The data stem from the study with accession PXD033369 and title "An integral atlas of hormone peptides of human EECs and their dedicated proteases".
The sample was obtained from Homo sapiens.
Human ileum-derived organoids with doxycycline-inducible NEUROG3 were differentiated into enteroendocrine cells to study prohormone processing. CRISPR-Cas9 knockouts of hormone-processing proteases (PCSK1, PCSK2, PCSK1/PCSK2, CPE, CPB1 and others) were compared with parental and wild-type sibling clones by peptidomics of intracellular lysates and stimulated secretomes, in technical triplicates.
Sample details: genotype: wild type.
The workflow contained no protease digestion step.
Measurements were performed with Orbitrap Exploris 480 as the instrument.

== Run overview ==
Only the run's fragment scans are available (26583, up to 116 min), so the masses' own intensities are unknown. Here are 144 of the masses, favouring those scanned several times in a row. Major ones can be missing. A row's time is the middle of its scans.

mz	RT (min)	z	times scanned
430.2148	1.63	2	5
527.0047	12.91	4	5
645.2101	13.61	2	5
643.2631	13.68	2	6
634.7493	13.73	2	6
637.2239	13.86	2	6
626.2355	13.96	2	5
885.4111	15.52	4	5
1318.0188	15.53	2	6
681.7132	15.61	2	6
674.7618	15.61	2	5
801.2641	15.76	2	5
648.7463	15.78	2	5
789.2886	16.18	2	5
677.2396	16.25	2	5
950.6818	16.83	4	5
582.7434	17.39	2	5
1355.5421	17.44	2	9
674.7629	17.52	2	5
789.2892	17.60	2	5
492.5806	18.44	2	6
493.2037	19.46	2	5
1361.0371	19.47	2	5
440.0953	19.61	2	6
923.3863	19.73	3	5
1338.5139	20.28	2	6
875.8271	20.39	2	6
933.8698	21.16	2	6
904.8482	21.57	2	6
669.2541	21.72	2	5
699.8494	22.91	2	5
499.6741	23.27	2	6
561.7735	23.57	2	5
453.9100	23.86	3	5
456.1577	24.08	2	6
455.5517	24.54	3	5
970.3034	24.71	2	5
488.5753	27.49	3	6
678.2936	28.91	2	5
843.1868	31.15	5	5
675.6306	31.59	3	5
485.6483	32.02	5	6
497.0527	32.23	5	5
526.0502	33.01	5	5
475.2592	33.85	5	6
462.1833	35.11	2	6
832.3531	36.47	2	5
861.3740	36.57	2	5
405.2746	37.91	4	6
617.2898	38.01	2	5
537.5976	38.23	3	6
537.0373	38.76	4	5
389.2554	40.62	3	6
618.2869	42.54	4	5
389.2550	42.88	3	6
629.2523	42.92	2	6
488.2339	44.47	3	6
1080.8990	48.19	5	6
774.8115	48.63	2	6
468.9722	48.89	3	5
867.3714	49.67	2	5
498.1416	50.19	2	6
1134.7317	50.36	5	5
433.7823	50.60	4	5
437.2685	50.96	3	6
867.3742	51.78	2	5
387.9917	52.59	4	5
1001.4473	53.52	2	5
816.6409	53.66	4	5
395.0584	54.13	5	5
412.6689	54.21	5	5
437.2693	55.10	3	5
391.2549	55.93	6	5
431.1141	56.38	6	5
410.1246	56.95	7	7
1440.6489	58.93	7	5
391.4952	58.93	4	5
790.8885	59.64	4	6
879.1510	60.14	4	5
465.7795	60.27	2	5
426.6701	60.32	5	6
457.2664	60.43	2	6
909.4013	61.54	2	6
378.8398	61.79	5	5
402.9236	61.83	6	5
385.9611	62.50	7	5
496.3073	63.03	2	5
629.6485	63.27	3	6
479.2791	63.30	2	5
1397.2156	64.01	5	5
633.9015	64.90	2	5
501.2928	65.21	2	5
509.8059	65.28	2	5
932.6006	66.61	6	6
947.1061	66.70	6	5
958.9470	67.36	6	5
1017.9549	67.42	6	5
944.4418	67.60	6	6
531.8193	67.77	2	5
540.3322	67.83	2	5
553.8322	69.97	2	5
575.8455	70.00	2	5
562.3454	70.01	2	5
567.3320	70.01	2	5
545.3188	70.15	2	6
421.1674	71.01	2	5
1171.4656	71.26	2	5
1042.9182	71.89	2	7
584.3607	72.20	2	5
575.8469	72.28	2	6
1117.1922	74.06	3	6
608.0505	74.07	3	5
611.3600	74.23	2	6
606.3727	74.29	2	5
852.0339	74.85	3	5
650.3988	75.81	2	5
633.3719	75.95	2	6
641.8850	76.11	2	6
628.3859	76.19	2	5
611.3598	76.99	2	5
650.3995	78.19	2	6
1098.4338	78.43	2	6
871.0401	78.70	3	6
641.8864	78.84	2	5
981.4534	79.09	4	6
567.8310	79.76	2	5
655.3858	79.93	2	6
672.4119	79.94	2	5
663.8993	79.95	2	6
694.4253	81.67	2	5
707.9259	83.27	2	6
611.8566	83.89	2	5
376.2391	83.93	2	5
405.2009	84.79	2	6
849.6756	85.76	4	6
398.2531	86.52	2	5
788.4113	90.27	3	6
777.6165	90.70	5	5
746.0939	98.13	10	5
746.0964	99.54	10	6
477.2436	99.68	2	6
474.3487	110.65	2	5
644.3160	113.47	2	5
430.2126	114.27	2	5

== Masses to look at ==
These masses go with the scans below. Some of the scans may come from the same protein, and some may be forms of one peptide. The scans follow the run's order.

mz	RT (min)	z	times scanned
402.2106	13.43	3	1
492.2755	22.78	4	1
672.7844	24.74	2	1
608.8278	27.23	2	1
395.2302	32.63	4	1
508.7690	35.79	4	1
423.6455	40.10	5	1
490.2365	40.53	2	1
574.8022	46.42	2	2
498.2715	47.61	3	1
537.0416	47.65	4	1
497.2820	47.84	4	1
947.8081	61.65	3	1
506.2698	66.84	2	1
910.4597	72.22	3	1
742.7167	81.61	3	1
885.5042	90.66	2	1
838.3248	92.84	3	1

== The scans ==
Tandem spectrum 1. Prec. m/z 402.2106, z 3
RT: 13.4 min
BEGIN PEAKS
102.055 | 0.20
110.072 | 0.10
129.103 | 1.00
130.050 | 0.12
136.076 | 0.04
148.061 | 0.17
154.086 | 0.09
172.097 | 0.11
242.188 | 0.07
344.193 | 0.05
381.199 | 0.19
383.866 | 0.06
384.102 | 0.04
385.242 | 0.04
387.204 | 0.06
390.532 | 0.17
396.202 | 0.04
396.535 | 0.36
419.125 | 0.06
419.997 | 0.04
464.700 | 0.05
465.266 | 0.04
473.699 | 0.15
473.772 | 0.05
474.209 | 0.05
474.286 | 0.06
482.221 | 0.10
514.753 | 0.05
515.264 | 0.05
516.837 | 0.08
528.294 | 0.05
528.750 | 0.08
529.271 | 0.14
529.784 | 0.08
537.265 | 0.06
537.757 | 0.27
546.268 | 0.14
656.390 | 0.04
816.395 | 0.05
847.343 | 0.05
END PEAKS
Call: LKVKYHC[Carbamidomethyl]QE (confidence 98%)
From: Retinoic acid receptor responder protein 1 (RARRES1, P49788)
Peak assignments:
- 102.055: E immonium
- 110.072: H immonium
- 130.050: y1-H2O
- 136.076: Y immonium
- 148.061: y1
- 242.188: b2
- 385.242: b6 2+
- 396.202: parent-H2O 3+
- 396.535: parent-NH3 3+
- 419.125: y3-NH3
- 482.221: y7 2+
- 528.294: internal VKYH
- 537.265: y8-H2O 2+
- 537.757: y8-NH3 2+
- 546.268: y8 2+
- 847.343: y6-NH3

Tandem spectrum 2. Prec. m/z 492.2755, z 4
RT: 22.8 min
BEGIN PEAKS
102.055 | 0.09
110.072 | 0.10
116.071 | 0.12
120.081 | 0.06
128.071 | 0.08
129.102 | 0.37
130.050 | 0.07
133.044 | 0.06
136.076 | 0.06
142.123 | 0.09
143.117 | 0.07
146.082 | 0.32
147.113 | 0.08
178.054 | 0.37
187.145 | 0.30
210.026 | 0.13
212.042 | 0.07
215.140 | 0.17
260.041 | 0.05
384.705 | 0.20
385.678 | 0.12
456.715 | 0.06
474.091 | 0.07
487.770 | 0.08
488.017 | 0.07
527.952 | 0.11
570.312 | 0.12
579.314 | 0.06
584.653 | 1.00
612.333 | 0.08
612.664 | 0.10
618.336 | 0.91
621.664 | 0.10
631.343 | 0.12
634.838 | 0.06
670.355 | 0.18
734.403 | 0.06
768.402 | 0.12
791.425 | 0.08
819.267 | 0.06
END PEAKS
Call: LTGLNKAETAAKHGEAQVK (confidence 99%)
From: Phosphoglycerate mutase 1 (PGAM1, P18669) (or a close relative)
Peak assignments:
- 102.055: E immonium
- 110.072: H immonium
- 129.102: y1-H2O
- 147.113: y1
- 187.145: a2
- 215.140: b2
- 384.705: y7 2+
- 487.770: parent-H2O 4+
- 488.017: parent-NH3 4+
- 527.952: y15 3+
- 570.312: y11 2+
- 584.653: y17 3+
- 618.336: y18 3+
- 631.343: y6
- 634.838: y12 2+
- 670.355: y13 2+
- 734.403: y14 2+
- 768.402: y7
- 791.425: y15 2+

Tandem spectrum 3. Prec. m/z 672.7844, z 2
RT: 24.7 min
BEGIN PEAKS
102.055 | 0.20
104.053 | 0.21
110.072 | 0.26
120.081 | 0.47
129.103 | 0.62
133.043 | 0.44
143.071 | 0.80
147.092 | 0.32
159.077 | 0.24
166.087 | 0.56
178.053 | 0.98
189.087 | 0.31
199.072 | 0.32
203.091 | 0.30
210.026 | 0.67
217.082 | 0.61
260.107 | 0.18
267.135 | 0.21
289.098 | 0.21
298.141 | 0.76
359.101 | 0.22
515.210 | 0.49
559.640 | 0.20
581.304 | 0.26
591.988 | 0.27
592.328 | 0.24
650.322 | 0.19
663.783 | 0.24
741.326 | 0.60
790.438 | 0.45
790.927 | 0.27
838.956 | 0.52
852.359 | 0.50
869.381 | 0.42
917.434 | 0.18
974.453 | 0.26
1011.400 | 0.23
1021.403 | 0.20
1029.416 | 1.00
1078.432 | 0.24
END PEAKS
Call: DTVC[Carbamidomethyl]QC[Carbamidomethyl]KEGTF (confidence 99%)
From: Tumor necrosis factor receptor superfamily member 10C (TNFRSF10C, O14798)
Peak assignments:
- 102.055: E immonium
- 120.081: F immonium
- 133.043: C(cam) immonium
- 159.077: internal GT
- 166.087: y1
- 189.087: a2
- 199.072: b2-H2O
- 217.082: b2
- 260.107: internal VC[Carbamidomethyl]
- 267.135: y2
- 289.098: internal C[Carbamidomethyl]Q
- 298.141: b3-H2O
- 515.210: y8 2+
- 663.783: parent-H2O 2+
- 741.326: y6
- 852.359: y7-NH3
- 869.381: y7
- 1011.400: y8-H2O
- 1021.403: b8
- 1029.416: y8
- 1078.432: b9

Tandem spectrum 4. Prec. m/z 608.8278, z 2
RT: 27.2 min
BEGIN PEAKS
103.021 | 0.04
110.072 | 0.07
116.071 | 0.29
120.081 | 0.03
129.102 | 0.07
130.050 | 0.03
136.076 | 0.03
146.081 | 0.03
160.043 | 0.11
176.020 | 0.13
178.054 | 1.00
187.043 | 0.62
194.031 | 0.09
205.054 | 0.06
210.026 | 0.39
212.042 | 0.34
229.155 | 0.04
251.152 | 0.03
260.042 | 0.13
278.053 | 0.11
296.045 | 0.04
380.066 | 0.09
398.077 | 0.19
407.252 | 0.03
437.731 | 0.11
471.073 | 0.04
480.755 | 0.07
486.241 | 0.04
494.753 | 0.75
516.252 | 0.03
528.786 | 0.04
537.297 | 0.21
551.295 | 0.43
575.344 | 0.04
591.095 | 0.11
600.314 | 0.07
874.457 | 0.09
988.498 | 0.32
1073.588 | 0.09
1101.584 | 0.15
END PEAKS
Call: HIRPAPSDNLP (confidence 99%)
From: Noggin (NOG, Q13253)
Peak assignments:
- 110.072: H immonium
- 116.071: y1
- 229.155: y2
- 251.152: b2
- 407.252: b3
- 437.731: b8 2+
- 486.241: b9-NH3 2+
- 494.753: b9 2+
- 551.295: b10 2+
- 575.344: b5
- 600.314: parent-NH3 2+
- 874.457: b8
- 988.498: b9
- 1073.588: a10
- 1101.584: b10

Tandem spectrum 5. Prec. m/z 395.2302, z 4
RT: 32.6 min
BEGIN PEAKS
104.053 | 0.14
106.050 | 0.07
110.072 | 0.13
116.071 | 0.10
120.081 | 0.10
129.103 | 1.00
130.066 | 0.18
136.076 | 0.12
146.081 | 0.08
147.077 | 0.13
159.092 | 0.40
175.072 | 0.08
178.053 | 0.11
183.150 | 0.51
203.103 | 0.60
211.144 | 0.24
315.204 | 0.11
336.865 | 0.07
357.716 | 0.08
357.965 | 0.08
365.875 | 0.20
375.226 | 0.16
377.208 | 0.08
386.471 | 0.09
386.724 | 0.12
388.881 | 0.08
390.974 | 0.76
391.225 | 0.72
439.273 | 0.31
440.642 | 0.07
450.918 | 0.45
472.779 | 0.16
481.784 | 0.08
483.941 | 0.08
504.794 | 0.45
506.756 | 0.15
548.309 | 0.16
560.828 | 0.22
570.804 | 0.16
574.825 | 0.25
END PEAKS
Call: KVPIKMQVKHWPS (confidence 99%)
From: Proline-rich acidic protein 1 (PRAP1, Q96NZ9)
Peak assignments:
- 104.053: M immonium
- 106.050: y1
- 110.072: H immonium
- 159.092: W immonium
- 203.103: y2
- 211.144: b2-NH3
- 377.208: y6 2+
- 390.974: parent-NH3 4+
- 391.225: parent-NH3 4+ isotope
- 450.918: y11 3+
- 483.941: y12 3+
- 506.756: y8 2+
- 570.804: y9 2+

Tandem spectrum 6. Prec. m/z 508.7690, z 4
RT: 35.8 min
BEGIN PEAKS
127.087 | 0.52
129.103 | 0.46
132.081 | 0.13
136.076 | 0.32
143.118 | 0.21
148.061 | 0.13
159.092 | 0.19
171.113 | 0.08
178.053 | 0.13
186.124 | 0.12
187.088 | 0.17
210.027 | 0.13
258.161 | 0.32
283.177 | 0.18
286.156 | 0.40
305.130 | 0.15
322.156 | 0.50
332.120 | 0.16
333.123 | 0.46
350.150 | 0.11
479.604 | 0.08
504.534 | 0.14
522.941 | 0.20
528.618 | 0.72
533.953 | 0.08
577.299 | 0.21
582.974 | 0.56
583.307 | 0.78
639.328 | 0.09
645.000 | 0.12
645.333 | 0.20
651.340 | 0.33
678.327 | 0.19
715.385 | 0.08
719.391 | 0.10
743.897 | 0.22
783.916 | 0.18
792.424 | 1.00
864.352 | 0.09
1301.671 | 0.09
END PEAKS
Call: VWYPGKPLKVKYHC[Carbamidomethyl]QE (confidence 99%)
From: Retinoic acid receptor responder protein 1 (RARRES1, P49788)
Peak assignments:
- 136.076: Y immonium
- 148.061: y1
- 159.092: W immonium
- 186.124: internal GK
- 258.161: a2
- 283.177: internal PGK
- 286.156: b2
- 322.156: internal WY-CO
- 350.150: internal WY
- 528.618: y13 3+
- 582.974: y14 3+
- 583.307: y14 3+ isotope
- 645.000: y15 3+
- 645.333: y15 3+ isotope
- 651.340: y10 2+
- 715.385: y11 2+
- 743.897: y12 2+
- 783.916: y13-NH3 2+
- 792.424: y13 2+
- 1301.671: y10

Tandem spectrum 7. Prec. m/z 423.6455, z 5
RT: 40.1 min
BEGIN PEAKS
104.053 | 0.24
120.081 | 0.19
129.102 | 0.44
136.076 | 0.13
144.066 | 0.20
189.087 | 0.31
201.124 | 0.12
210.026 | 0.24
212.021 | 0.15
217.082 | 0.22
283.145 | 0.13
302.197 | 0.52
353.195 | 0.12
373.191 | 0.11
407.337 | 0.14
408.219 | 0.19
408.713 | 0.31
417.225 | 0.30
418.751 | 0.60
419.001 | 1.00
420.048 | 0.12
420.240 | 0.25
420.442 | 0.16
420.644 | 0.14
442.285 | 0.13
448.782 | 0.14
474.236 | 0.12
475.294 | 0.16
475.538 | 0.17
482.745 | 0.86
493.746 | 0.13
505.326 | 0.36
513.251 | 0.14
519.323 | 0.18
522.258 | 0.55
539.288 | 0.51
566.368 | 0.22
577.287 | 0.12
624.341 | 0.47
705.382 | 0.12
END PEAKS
Call: DTAKKPIIGILMQKC[Carbamidomethyl]RNK (confidence 90%)
From: Gamma-glutamyl hydrolase (GGH, Q92820)
Peak assignments:
- 104.053: M immonium
- 129.102: y1-H2O
- 189.087: a2
- 217.082: b2
- 353.195: y5 2+
- 373.191: internal LMQ
- 408.713: y6-NH3 2+
- 417.225: y6 2+
- 420.240: parent-NH3 5+
- 420.442: parent-NH3 5+ isotope
- 420.644: parent-NH3 5+ 2nd isotope
- 474.236: y7-NH3 2+
- 482.745: y7 2+
- 519.323: b10 2+
- 539.288: y8 2+
- 577.287: y4
- 624.341: y10 2+
- 705.382: y5

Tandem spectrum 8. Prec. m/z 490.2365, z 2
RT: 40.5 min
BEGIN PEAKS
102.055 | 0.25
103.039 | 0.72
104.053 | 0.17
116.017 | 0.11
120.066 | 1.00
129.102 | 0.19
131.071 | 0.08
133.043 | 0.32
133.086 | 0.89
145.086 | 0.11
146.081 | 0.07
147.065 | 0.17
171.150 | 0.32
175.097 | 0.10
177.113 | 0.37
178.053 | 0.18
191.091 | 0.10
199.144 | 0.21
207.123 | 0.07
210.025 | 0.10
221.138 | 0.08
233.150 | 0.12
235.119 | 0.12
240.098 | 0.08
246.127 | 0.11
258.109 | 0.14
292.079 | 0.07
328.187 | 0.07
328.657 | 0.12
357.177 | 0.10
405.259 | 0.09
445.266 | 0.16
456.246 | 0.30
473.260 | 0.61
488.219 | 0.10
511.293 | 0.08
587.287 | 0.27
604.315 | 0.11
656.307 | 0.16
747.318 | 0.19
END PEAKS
Call: VVEQMC[Carbamidomethyl]IT (confidence 99%)
From: Major prion protein (PRNP, P04156)
Peak assignments:
- 102.055: y1-H2O
- 104.053: M immonium
- 120.066: y1
- 133.043: C(cam) immonium
- 171.150: a2
- 199.144: b2
- 233.150: y2
- 328.187: b3
- 357.177: internal VEQ
- 456.246: b4
- 488.219: internal VEQM
- 587.287: b5
- 747.318: b6

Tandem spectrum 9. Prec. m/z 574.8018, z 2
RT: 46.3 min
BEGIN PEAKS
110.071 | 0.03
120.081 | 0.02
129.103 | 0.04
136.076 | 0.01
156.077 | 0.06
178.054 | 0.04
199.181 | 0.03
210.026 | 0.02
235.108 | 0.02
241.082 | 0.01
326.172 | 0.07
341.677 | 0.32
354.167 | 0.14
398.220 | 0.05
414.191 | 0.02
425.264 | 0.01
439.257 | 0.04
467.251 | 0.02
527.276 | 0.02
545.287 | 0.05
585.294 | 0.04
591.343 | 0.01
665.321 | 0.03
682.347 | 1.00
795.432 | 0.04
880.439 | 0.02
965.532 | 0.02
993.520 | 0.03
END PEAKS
Call: [Gln->pyro-Glu]-QEIIPC[Carbamidomethyl]RIH (confidence 99%)
From: Retinoic acid receptor responder protein 1 (RARRES1, P49788)
Peak assignments:
- 110.071: H immonium
- 156.077: y1
- 241.082: b2
- 326.172: a3
- 341.677: y5 2+
- 354.167: b3
- 398.220: y6 2+
- 414.191: internal PC[Carbamidomethyl]R
- 425.264: y3
- 439.257: a4
- 467.251: b4
- 527.276: internal IPC[Carbamidomethyl]R
- 585.294: y4
- 665.321: y5-NH3
- 682.347: y5
- 795.432: y6
- 880.439: b7
- 965.532: a8
- 993.520: b8

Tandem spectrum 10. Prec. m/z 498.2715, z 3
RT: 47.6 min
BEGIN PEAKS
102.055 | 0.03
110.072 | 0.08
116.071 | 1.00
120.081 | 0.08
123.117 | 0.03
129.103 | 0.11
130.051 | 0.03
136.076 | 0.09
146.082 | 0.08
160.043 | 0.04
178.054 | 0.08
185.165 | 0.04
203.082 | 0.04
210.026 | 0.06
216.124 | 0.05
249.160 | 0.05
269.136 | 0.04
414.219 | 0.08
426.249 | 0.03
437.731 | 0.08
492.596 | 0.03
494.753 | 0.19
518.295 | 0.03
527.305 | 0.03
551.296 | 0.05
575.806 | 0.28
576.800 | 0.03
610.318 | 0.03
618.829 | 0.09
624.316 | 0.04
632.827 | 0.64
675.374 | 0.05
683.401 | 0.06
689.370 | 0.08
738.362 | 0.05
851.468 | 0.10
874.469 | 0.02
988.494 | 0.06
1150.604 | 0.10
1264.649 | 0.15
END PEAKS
Relative to scan 4, the neutral mass is about 276.15 Da heavier. Shared peaks include that scan's y1. Shifted by that mass, divided by the ion's charge: that scan's b3 to 683.401 (b5 here), b8 to 1150.604 (b10 here), b8 2+ to 575.806 (b10 2+ here), b9 to 1264.649 (b11 here), b9 2+ to 632.827 (b11 2+ here).
Call: YLHIRPAPSDNLP (confidence 99%)
From: Noggin (NOG, Q13253)
Peak assignments:
- 110.072: H immonium
- 116.071: y1
- 136.076: Y immonium
- 249.160: a2
- 414.219: b3
- 426.249: b7 2+
- 492.596: parent-NH3 3+
- 518.295: b9 2+
- 575.806: b10 2+
- 624.316: b11-NH3 2+
- 632.827: b11 2+
- 683.401: b5
- 689.370: b12 2+
- 1150.604: b10
- 1264.649: b11

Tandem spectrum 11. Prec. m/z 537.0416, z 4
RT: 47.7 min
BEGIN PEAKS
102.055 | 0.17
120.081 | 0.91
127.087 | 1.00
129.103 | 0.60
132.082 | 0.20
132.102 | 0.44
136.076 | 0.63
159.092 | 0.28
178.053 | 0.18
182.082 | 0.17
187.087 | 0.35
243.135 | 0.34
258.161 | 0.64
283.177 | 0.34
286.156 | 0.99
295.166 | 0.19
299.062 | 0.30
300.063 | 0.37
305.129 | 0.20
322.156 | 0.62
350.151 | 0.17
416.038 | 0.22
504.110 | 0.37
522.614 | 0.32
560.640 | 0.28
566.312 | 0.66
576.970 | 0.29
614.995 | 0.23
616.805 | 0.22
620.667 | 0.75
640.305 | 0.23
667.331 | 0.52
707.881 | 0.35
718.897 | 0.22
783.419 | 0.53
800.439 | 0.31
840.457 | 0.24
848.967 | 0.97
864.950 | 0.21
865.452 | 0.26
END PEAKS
Relative to scan 6, the neutral mass is about 113.09 Da heavier. The peaks in common include that scan's b2. Moved by the same mass, divided by the ion's charge: that scan's y10 2+ to 707.881 (y11 2+ here), y12 2+ to 800.439 (y13 2+ here), y13 2+ to 848.967 (y14 2+ here), y13 3+ to 566.312 (y14 3+ here), y14 3+ to 620.667 (y15 3+ here).
Call: VWYPGKPLKVKYHC[Carbamidomethyl]QEL (confidence 90%)
From: Retinoic acid receptor responder protein 1 (RARRES1, P49788)
Peak assignments:
- 102.055: E immonium
- 132.102: y1
- 136.076: Y immonium
- 159.092: W immonium
- 243.135: y2-H2O
- 258.161: a2
- 283.177: internal PGK
- 286.156: b2
- 322.156: internal WY-CO
- 350.151: internal WY
- 566.312: y14 3+
- 620.667: y15 3+
- 707.881: y11 2+
- 800.439: y13 2+
- 840.457: y14-NH3 2+
- 848.967: y14 2+

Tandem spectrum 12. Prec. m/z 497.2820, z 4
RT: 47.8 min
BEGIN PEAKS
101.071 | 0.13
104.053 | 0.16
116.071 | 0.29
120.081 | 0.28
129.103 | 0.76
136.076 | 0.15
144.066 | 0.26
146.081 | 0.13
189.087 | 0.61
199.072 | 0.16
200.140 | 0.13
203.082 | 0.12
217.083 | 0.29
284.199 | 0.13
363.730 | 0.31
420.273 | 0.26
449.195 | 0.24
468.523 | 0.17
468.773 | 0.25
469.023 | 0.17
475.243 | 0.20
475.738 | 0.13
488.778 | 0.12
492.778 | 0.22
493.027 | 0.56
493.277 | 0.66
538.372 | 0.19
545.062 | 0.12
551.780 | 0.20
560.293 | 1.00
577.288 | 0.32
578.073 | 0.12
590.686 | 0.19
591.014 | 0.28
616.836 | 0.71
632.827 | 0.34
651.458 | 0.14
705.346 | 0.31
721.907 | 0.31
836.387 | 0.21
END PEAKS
Relative to scan 7, the neutral mass is about 128.09 Da lighter. Recurring here: that scan's b2. Shifted by that mass, divided by the ion's charge: scan 7's y4 to 449.195 (y3 here), y5 to 577.288 (y4 here), y8 2+ to 475.243 (y7 2+ here), y10 2+ to 560.293 (y9 2+ here).
Call: DTAKKPIIGILMQKC[Carbamidomethyl]RN (confidence 99%)
From: Gamma-glutamyl hydrolase (GGH, Q92820)
Peak assignments:
- 101.071: Q immonium
- 104.053: M immonium
- 189.087: a2
- 199.072: b2-H2O
- 200.140: internal AK
- 217.083: b2
- 284.199: internal IIG
- 449.195: y3
- 468.523: y16 4+
- 468.773: y16 4+ isotope
- 469.023: y16 4+ 2nd isotope
- 475.243: y7 2+
- 492.778: parent-H2O 4+
- 493.027: parent-NH3 4+
- 493.277: parent-NH3 4+ isotope
- 551.780: y9-NH3 2+
- 560.293: y9 2+
- 577.288: y4
- 590.686: y15 3+
- 616.836: y10 2+
- 705.346: y5
- 721.907: y12 2+
- 836.387: y6

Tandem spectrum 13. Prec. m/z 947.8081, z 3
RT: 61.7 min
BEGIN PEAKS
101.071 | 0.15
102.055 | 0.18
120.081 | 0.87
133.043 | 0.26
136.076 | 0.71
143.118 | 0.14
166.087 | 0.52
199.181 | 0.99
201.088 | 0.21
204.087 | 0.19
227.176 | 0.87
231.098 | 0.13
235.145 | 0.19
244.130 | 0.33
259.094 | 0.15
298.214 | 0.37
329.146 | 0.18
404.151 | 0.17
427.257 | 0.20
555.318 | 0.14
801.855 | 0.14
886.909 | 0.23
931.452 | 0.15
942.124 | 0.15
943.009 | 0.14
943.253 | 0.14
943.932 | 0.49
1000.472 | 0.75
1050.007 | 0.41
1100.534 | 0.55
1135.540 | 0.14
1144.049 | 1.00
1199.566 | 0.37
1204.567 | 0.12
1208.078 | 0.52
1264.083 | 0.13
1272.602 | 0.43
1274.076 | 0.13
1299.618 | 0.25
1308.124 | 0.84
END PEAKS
Call: none found

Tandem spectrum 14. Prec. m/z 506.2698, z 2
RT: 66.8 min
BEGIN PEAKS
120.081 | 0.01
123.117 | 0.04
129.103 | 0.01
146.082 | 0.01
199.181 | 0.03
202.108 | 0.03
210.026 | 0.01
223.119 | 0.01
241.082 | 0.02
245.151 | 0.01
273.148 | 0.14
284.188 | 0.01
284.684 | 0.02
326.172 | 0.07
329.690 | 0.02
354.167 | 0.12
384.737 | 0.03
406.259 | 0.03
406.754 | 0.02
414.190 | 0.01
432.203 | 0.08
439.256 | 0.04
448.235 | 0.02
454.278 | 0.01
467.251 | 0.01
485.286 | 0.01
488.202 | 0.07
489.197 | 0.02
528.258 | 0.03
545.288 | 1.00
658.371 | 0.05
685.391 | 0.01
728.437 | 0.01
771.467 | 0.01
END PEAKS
Compared with scan 9, this peptide measures about 137.06 Da lighter. Recurring here: that scan's b2, b3 and b4. Shifted by that mass, divided by the ion's charge: scan 9's y4 to 448.235 (y3 here), y5 to 545.288 (y4 here), y5 2+ to 273.148 (y4 2+ here), y6 to 658.371 (y5 here), y6 2+ to 329.690 (y5 2+ here).
Call: [Gln->pyro-Glu]-QEIIPC[Carbamidomethyl]RI (confidence 99%)
From: Retinoic acid receptor responder protein 1 (RARRES1, P49788)
Peak assignments:
- 241.082: b2
- 273.148: y4 2+
- 326.172: a3
- 329.690: y5 2+
- 354.167: b3
- 414.190: internal PC[Carbamidomethyl]R
- 439.256: a4
- 448.235: y3
- 467.251: b4
- 528.258: y4-NH3
- 545.288: y4
- 658.371: y5

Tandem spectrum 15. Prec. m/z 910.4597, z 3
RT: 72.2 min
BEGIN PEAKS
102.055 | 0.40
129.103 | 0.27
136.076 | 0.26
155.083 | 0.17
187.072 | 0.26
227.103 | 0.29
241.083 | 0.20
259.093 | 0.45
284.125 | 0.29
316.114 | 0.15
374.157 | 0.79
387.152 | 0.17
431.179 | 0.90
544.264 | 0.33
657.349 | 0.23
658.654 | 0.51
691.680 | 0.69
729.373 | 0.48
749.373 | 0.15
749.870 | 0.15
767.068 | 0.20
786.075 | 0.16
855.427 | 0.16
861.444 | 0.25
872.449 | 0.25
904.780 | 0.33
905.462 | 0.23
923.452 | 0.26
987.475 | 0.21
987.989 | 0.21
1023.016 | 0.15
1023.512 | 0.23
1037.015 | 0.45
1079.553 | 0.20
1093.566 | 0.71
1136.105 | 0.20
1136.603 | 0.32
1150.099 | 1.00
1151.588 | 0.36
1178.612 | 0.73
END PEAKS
Call: DQGEERPRLWVMPNHQVLLGPEE (confidence 90%)
From: Proline-rich acidic protein 1 (PRAP1, Q96NZ9)
Peak assignments:
- 102.055: E immonium
- 155.083: internal GP
- 187.072: internal GE
- 227.103: internal PE
- 259.093: y2-H2O
- 284.125: internal GPE
- 316.114: internal GEE
- 374.157: y3
- 431.179: y4
- 544.264: y5
- 657.349: y6
- 749.373: b12 2+
- 749.870: b12 2+ isotope
- 872.449: y15-H2O 2+
- 904.780: parent-NH3 3+
- 923.452: b15 2+
- 987.475: b16 2+
- 1037.015: b17 2+
- 1093.566: b18 2+
- 1150.099: b19 2+
- 1178.612: b20 2+

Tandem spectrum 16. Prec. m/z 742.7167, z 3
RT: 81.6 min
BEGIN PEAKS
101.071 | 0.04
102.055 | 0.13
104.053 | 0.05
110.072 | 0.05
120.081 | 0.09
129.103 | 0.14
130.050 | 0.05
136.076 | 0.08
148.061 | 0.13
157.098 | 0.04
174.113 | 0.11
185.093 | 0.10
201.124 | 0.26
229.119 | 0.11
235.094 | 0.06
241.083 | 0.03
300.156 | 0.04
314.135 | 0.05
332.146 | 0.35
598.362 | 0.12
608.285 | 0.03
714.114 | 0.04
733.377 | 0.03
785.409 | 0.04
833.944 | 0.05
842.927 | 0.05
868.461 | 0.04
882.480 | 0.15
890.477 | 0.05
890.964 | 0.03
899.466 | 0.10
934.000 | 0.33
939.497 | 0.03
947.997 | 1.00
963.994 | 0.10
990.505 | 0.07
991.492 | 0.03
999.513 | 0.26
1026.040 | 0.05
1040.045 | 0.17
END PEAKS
Call: DLAELDQLLRQRPSGAMPSE (confidence 90%)
From: Noggin (NOG, Q13253)
Peak assignments:
- 101.071: Q immonium
- 102.055: E immonium
- 104.053: M immonium
- 130.050: y1-H2O
- 148.061: y1
- 157.098: internal PS-CO
- 185.093: internal PS
- 201.124: a2
- 229.119: b2
- 235.094: y2
- 300.156: b3
- 314.135: y3-H2O
- 332.146: y3
- 785.409: y14 2+
- 842.927: y15 2+
- 882.480: b16 2+
- 890.964: y16-NH3 2+
- 899.466: y16 2+
- 947.997: b17 2+
- 963.994: y17 2+
- 990.505: y18-H2O 2+
- 999.513: y18 2+
- 1040.045: b19 2+

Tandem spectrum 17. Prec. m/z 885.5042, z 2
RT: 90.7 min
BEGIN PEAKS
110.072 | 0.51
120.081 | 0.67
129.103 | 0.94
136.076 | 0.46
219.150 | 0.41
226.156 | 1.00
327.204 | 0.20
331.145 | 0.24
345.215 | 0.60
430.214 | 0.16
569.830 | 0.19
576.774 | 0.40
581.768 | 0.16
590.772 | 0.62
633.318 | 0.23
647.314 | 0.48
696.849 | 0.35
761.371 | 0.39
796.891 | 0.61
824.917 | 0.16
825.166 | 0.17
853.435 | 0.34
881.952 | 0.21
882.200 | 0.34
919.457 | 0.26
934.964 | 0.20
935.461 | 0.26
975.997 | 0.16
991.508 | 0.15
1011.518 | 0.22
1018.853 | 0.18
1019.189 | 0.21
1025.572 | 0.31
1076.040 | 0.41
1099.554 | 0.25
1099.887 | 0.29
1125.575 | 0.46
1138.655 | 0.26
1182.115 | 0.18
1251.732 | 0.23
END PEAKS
Call: VAKAEGSPTAILIGC[Carbamidomethyl]LVA (confidence 60%)
From: Epithelial discoidin domain-containing receptor 1 (DDR1, Q08345), if the peptide is right
Peak assignments:
- 569.830: b12 2+
- 1025.572: b11
- 1138.655: b12
- 1251.732: b13

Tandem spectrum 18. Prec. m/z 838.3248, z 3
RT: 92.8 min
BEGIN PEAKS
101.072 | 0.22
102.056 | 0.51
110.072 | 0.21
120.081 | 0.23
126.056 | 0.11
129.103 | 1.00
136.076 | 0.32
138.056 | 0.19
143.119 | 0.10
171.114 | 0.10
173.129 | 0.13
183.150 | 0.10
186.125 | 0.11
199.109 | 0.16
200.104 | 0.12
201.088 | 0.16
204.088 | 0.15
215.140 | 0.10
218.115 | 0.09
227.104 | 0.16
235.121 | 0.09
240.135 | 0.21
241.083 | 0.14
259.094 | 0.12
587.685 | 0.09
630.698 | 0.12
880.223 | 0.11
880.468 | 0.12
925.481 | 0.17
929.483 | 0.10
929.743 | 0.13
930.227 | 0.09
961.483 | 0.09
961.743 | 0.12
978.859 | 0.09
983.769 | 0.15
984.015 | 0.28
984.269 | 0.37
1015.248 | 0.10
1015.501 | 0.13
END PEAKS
Call: unidentified

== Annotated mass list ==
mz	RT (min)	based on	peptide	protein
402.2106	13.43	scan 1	LKVKYHC[Carbamidomethyl]QE	RARRES1
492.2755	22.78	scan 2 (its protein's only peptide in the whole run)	LTGLNKAETAAKHGEAQVK	PGAM1 (or a close relative) (rests on one peptide)
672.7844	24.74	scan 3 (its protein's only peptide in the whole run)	DTVC[Carbamidomethyl]QC[Carbamidomethyl]KEGTF	TNFRSF10C (rests on one peptide)
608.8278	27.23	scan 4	HIRPAPSDNLP	NOG
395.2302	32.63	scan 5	KVPIKMQVKHWPS	PRAP1
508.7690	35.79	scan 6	VWYPGKPLKVKYHC[Carbamidomethyl]QE	RARRES1
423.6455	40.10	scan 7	DTAKKPIIGILMQKC[Carbamidomethyl]RNK	GGH
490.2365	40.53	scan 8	VVEQMC[Carbamidomethyl]IT	PRNP
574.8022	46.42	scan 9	[Gln->pyro-Glu]-QEIIPC[Carbamidomethyl]RIH	RARRES1
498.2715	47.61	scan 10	YLHIRPAPSDNLP	NOG
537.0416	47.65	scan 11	VWYPGKPLKVKYHC[Carbamidomethyl]QEL	RARRES1
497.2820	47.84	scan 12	DTAKKPIIGILMQKC[Carbamidomethyl]RN	GGH
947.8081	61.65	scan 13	unassigned	-
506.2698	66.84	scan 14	[Gln->pyro-Glu]-QEIIPC[Carbamidomethyl]RI	RARRES1
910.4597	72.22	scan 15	DQGEERPRLWVMPNHQVLLGPEE	PRAP1
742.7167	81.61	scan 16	DLAELDQLLRQRPSGAMPSE	NOG
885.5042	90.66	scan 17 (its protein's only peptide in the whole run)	VAKAEGSPTAILIGC[Carbamidomethyl]LVA (uncertain)	DDR1, if the peptide is right (rests on one peptide)
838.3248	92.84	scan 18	unassigned	-

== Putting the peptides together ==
- Scans 1, 6, 9, 11 and 14: 5 peptides of Retinoic acid receptor responder protein 1 (RARRES1, P49788). These scans cover residues 245-253 and 255-271 of its 294 residues.
- Scans 4, 10 and 16: 3 peptides of Noggin (NOG, Q13253). These scans cover residues 30-42 and 100-119 of its 232 residues.
- Scans 5 and 15: 2 peptides of Proline-rich acidic protein 1 (PRAP1, Q96NZ9). These scans cover residues 25-37 and 120-142 of its 151 residues.
- Scans 7 and 12: 2 peptides of Gamma-glutamyl hydrolase (GGH, Q92820). These scans cover residues 29-46 of its 318 residues.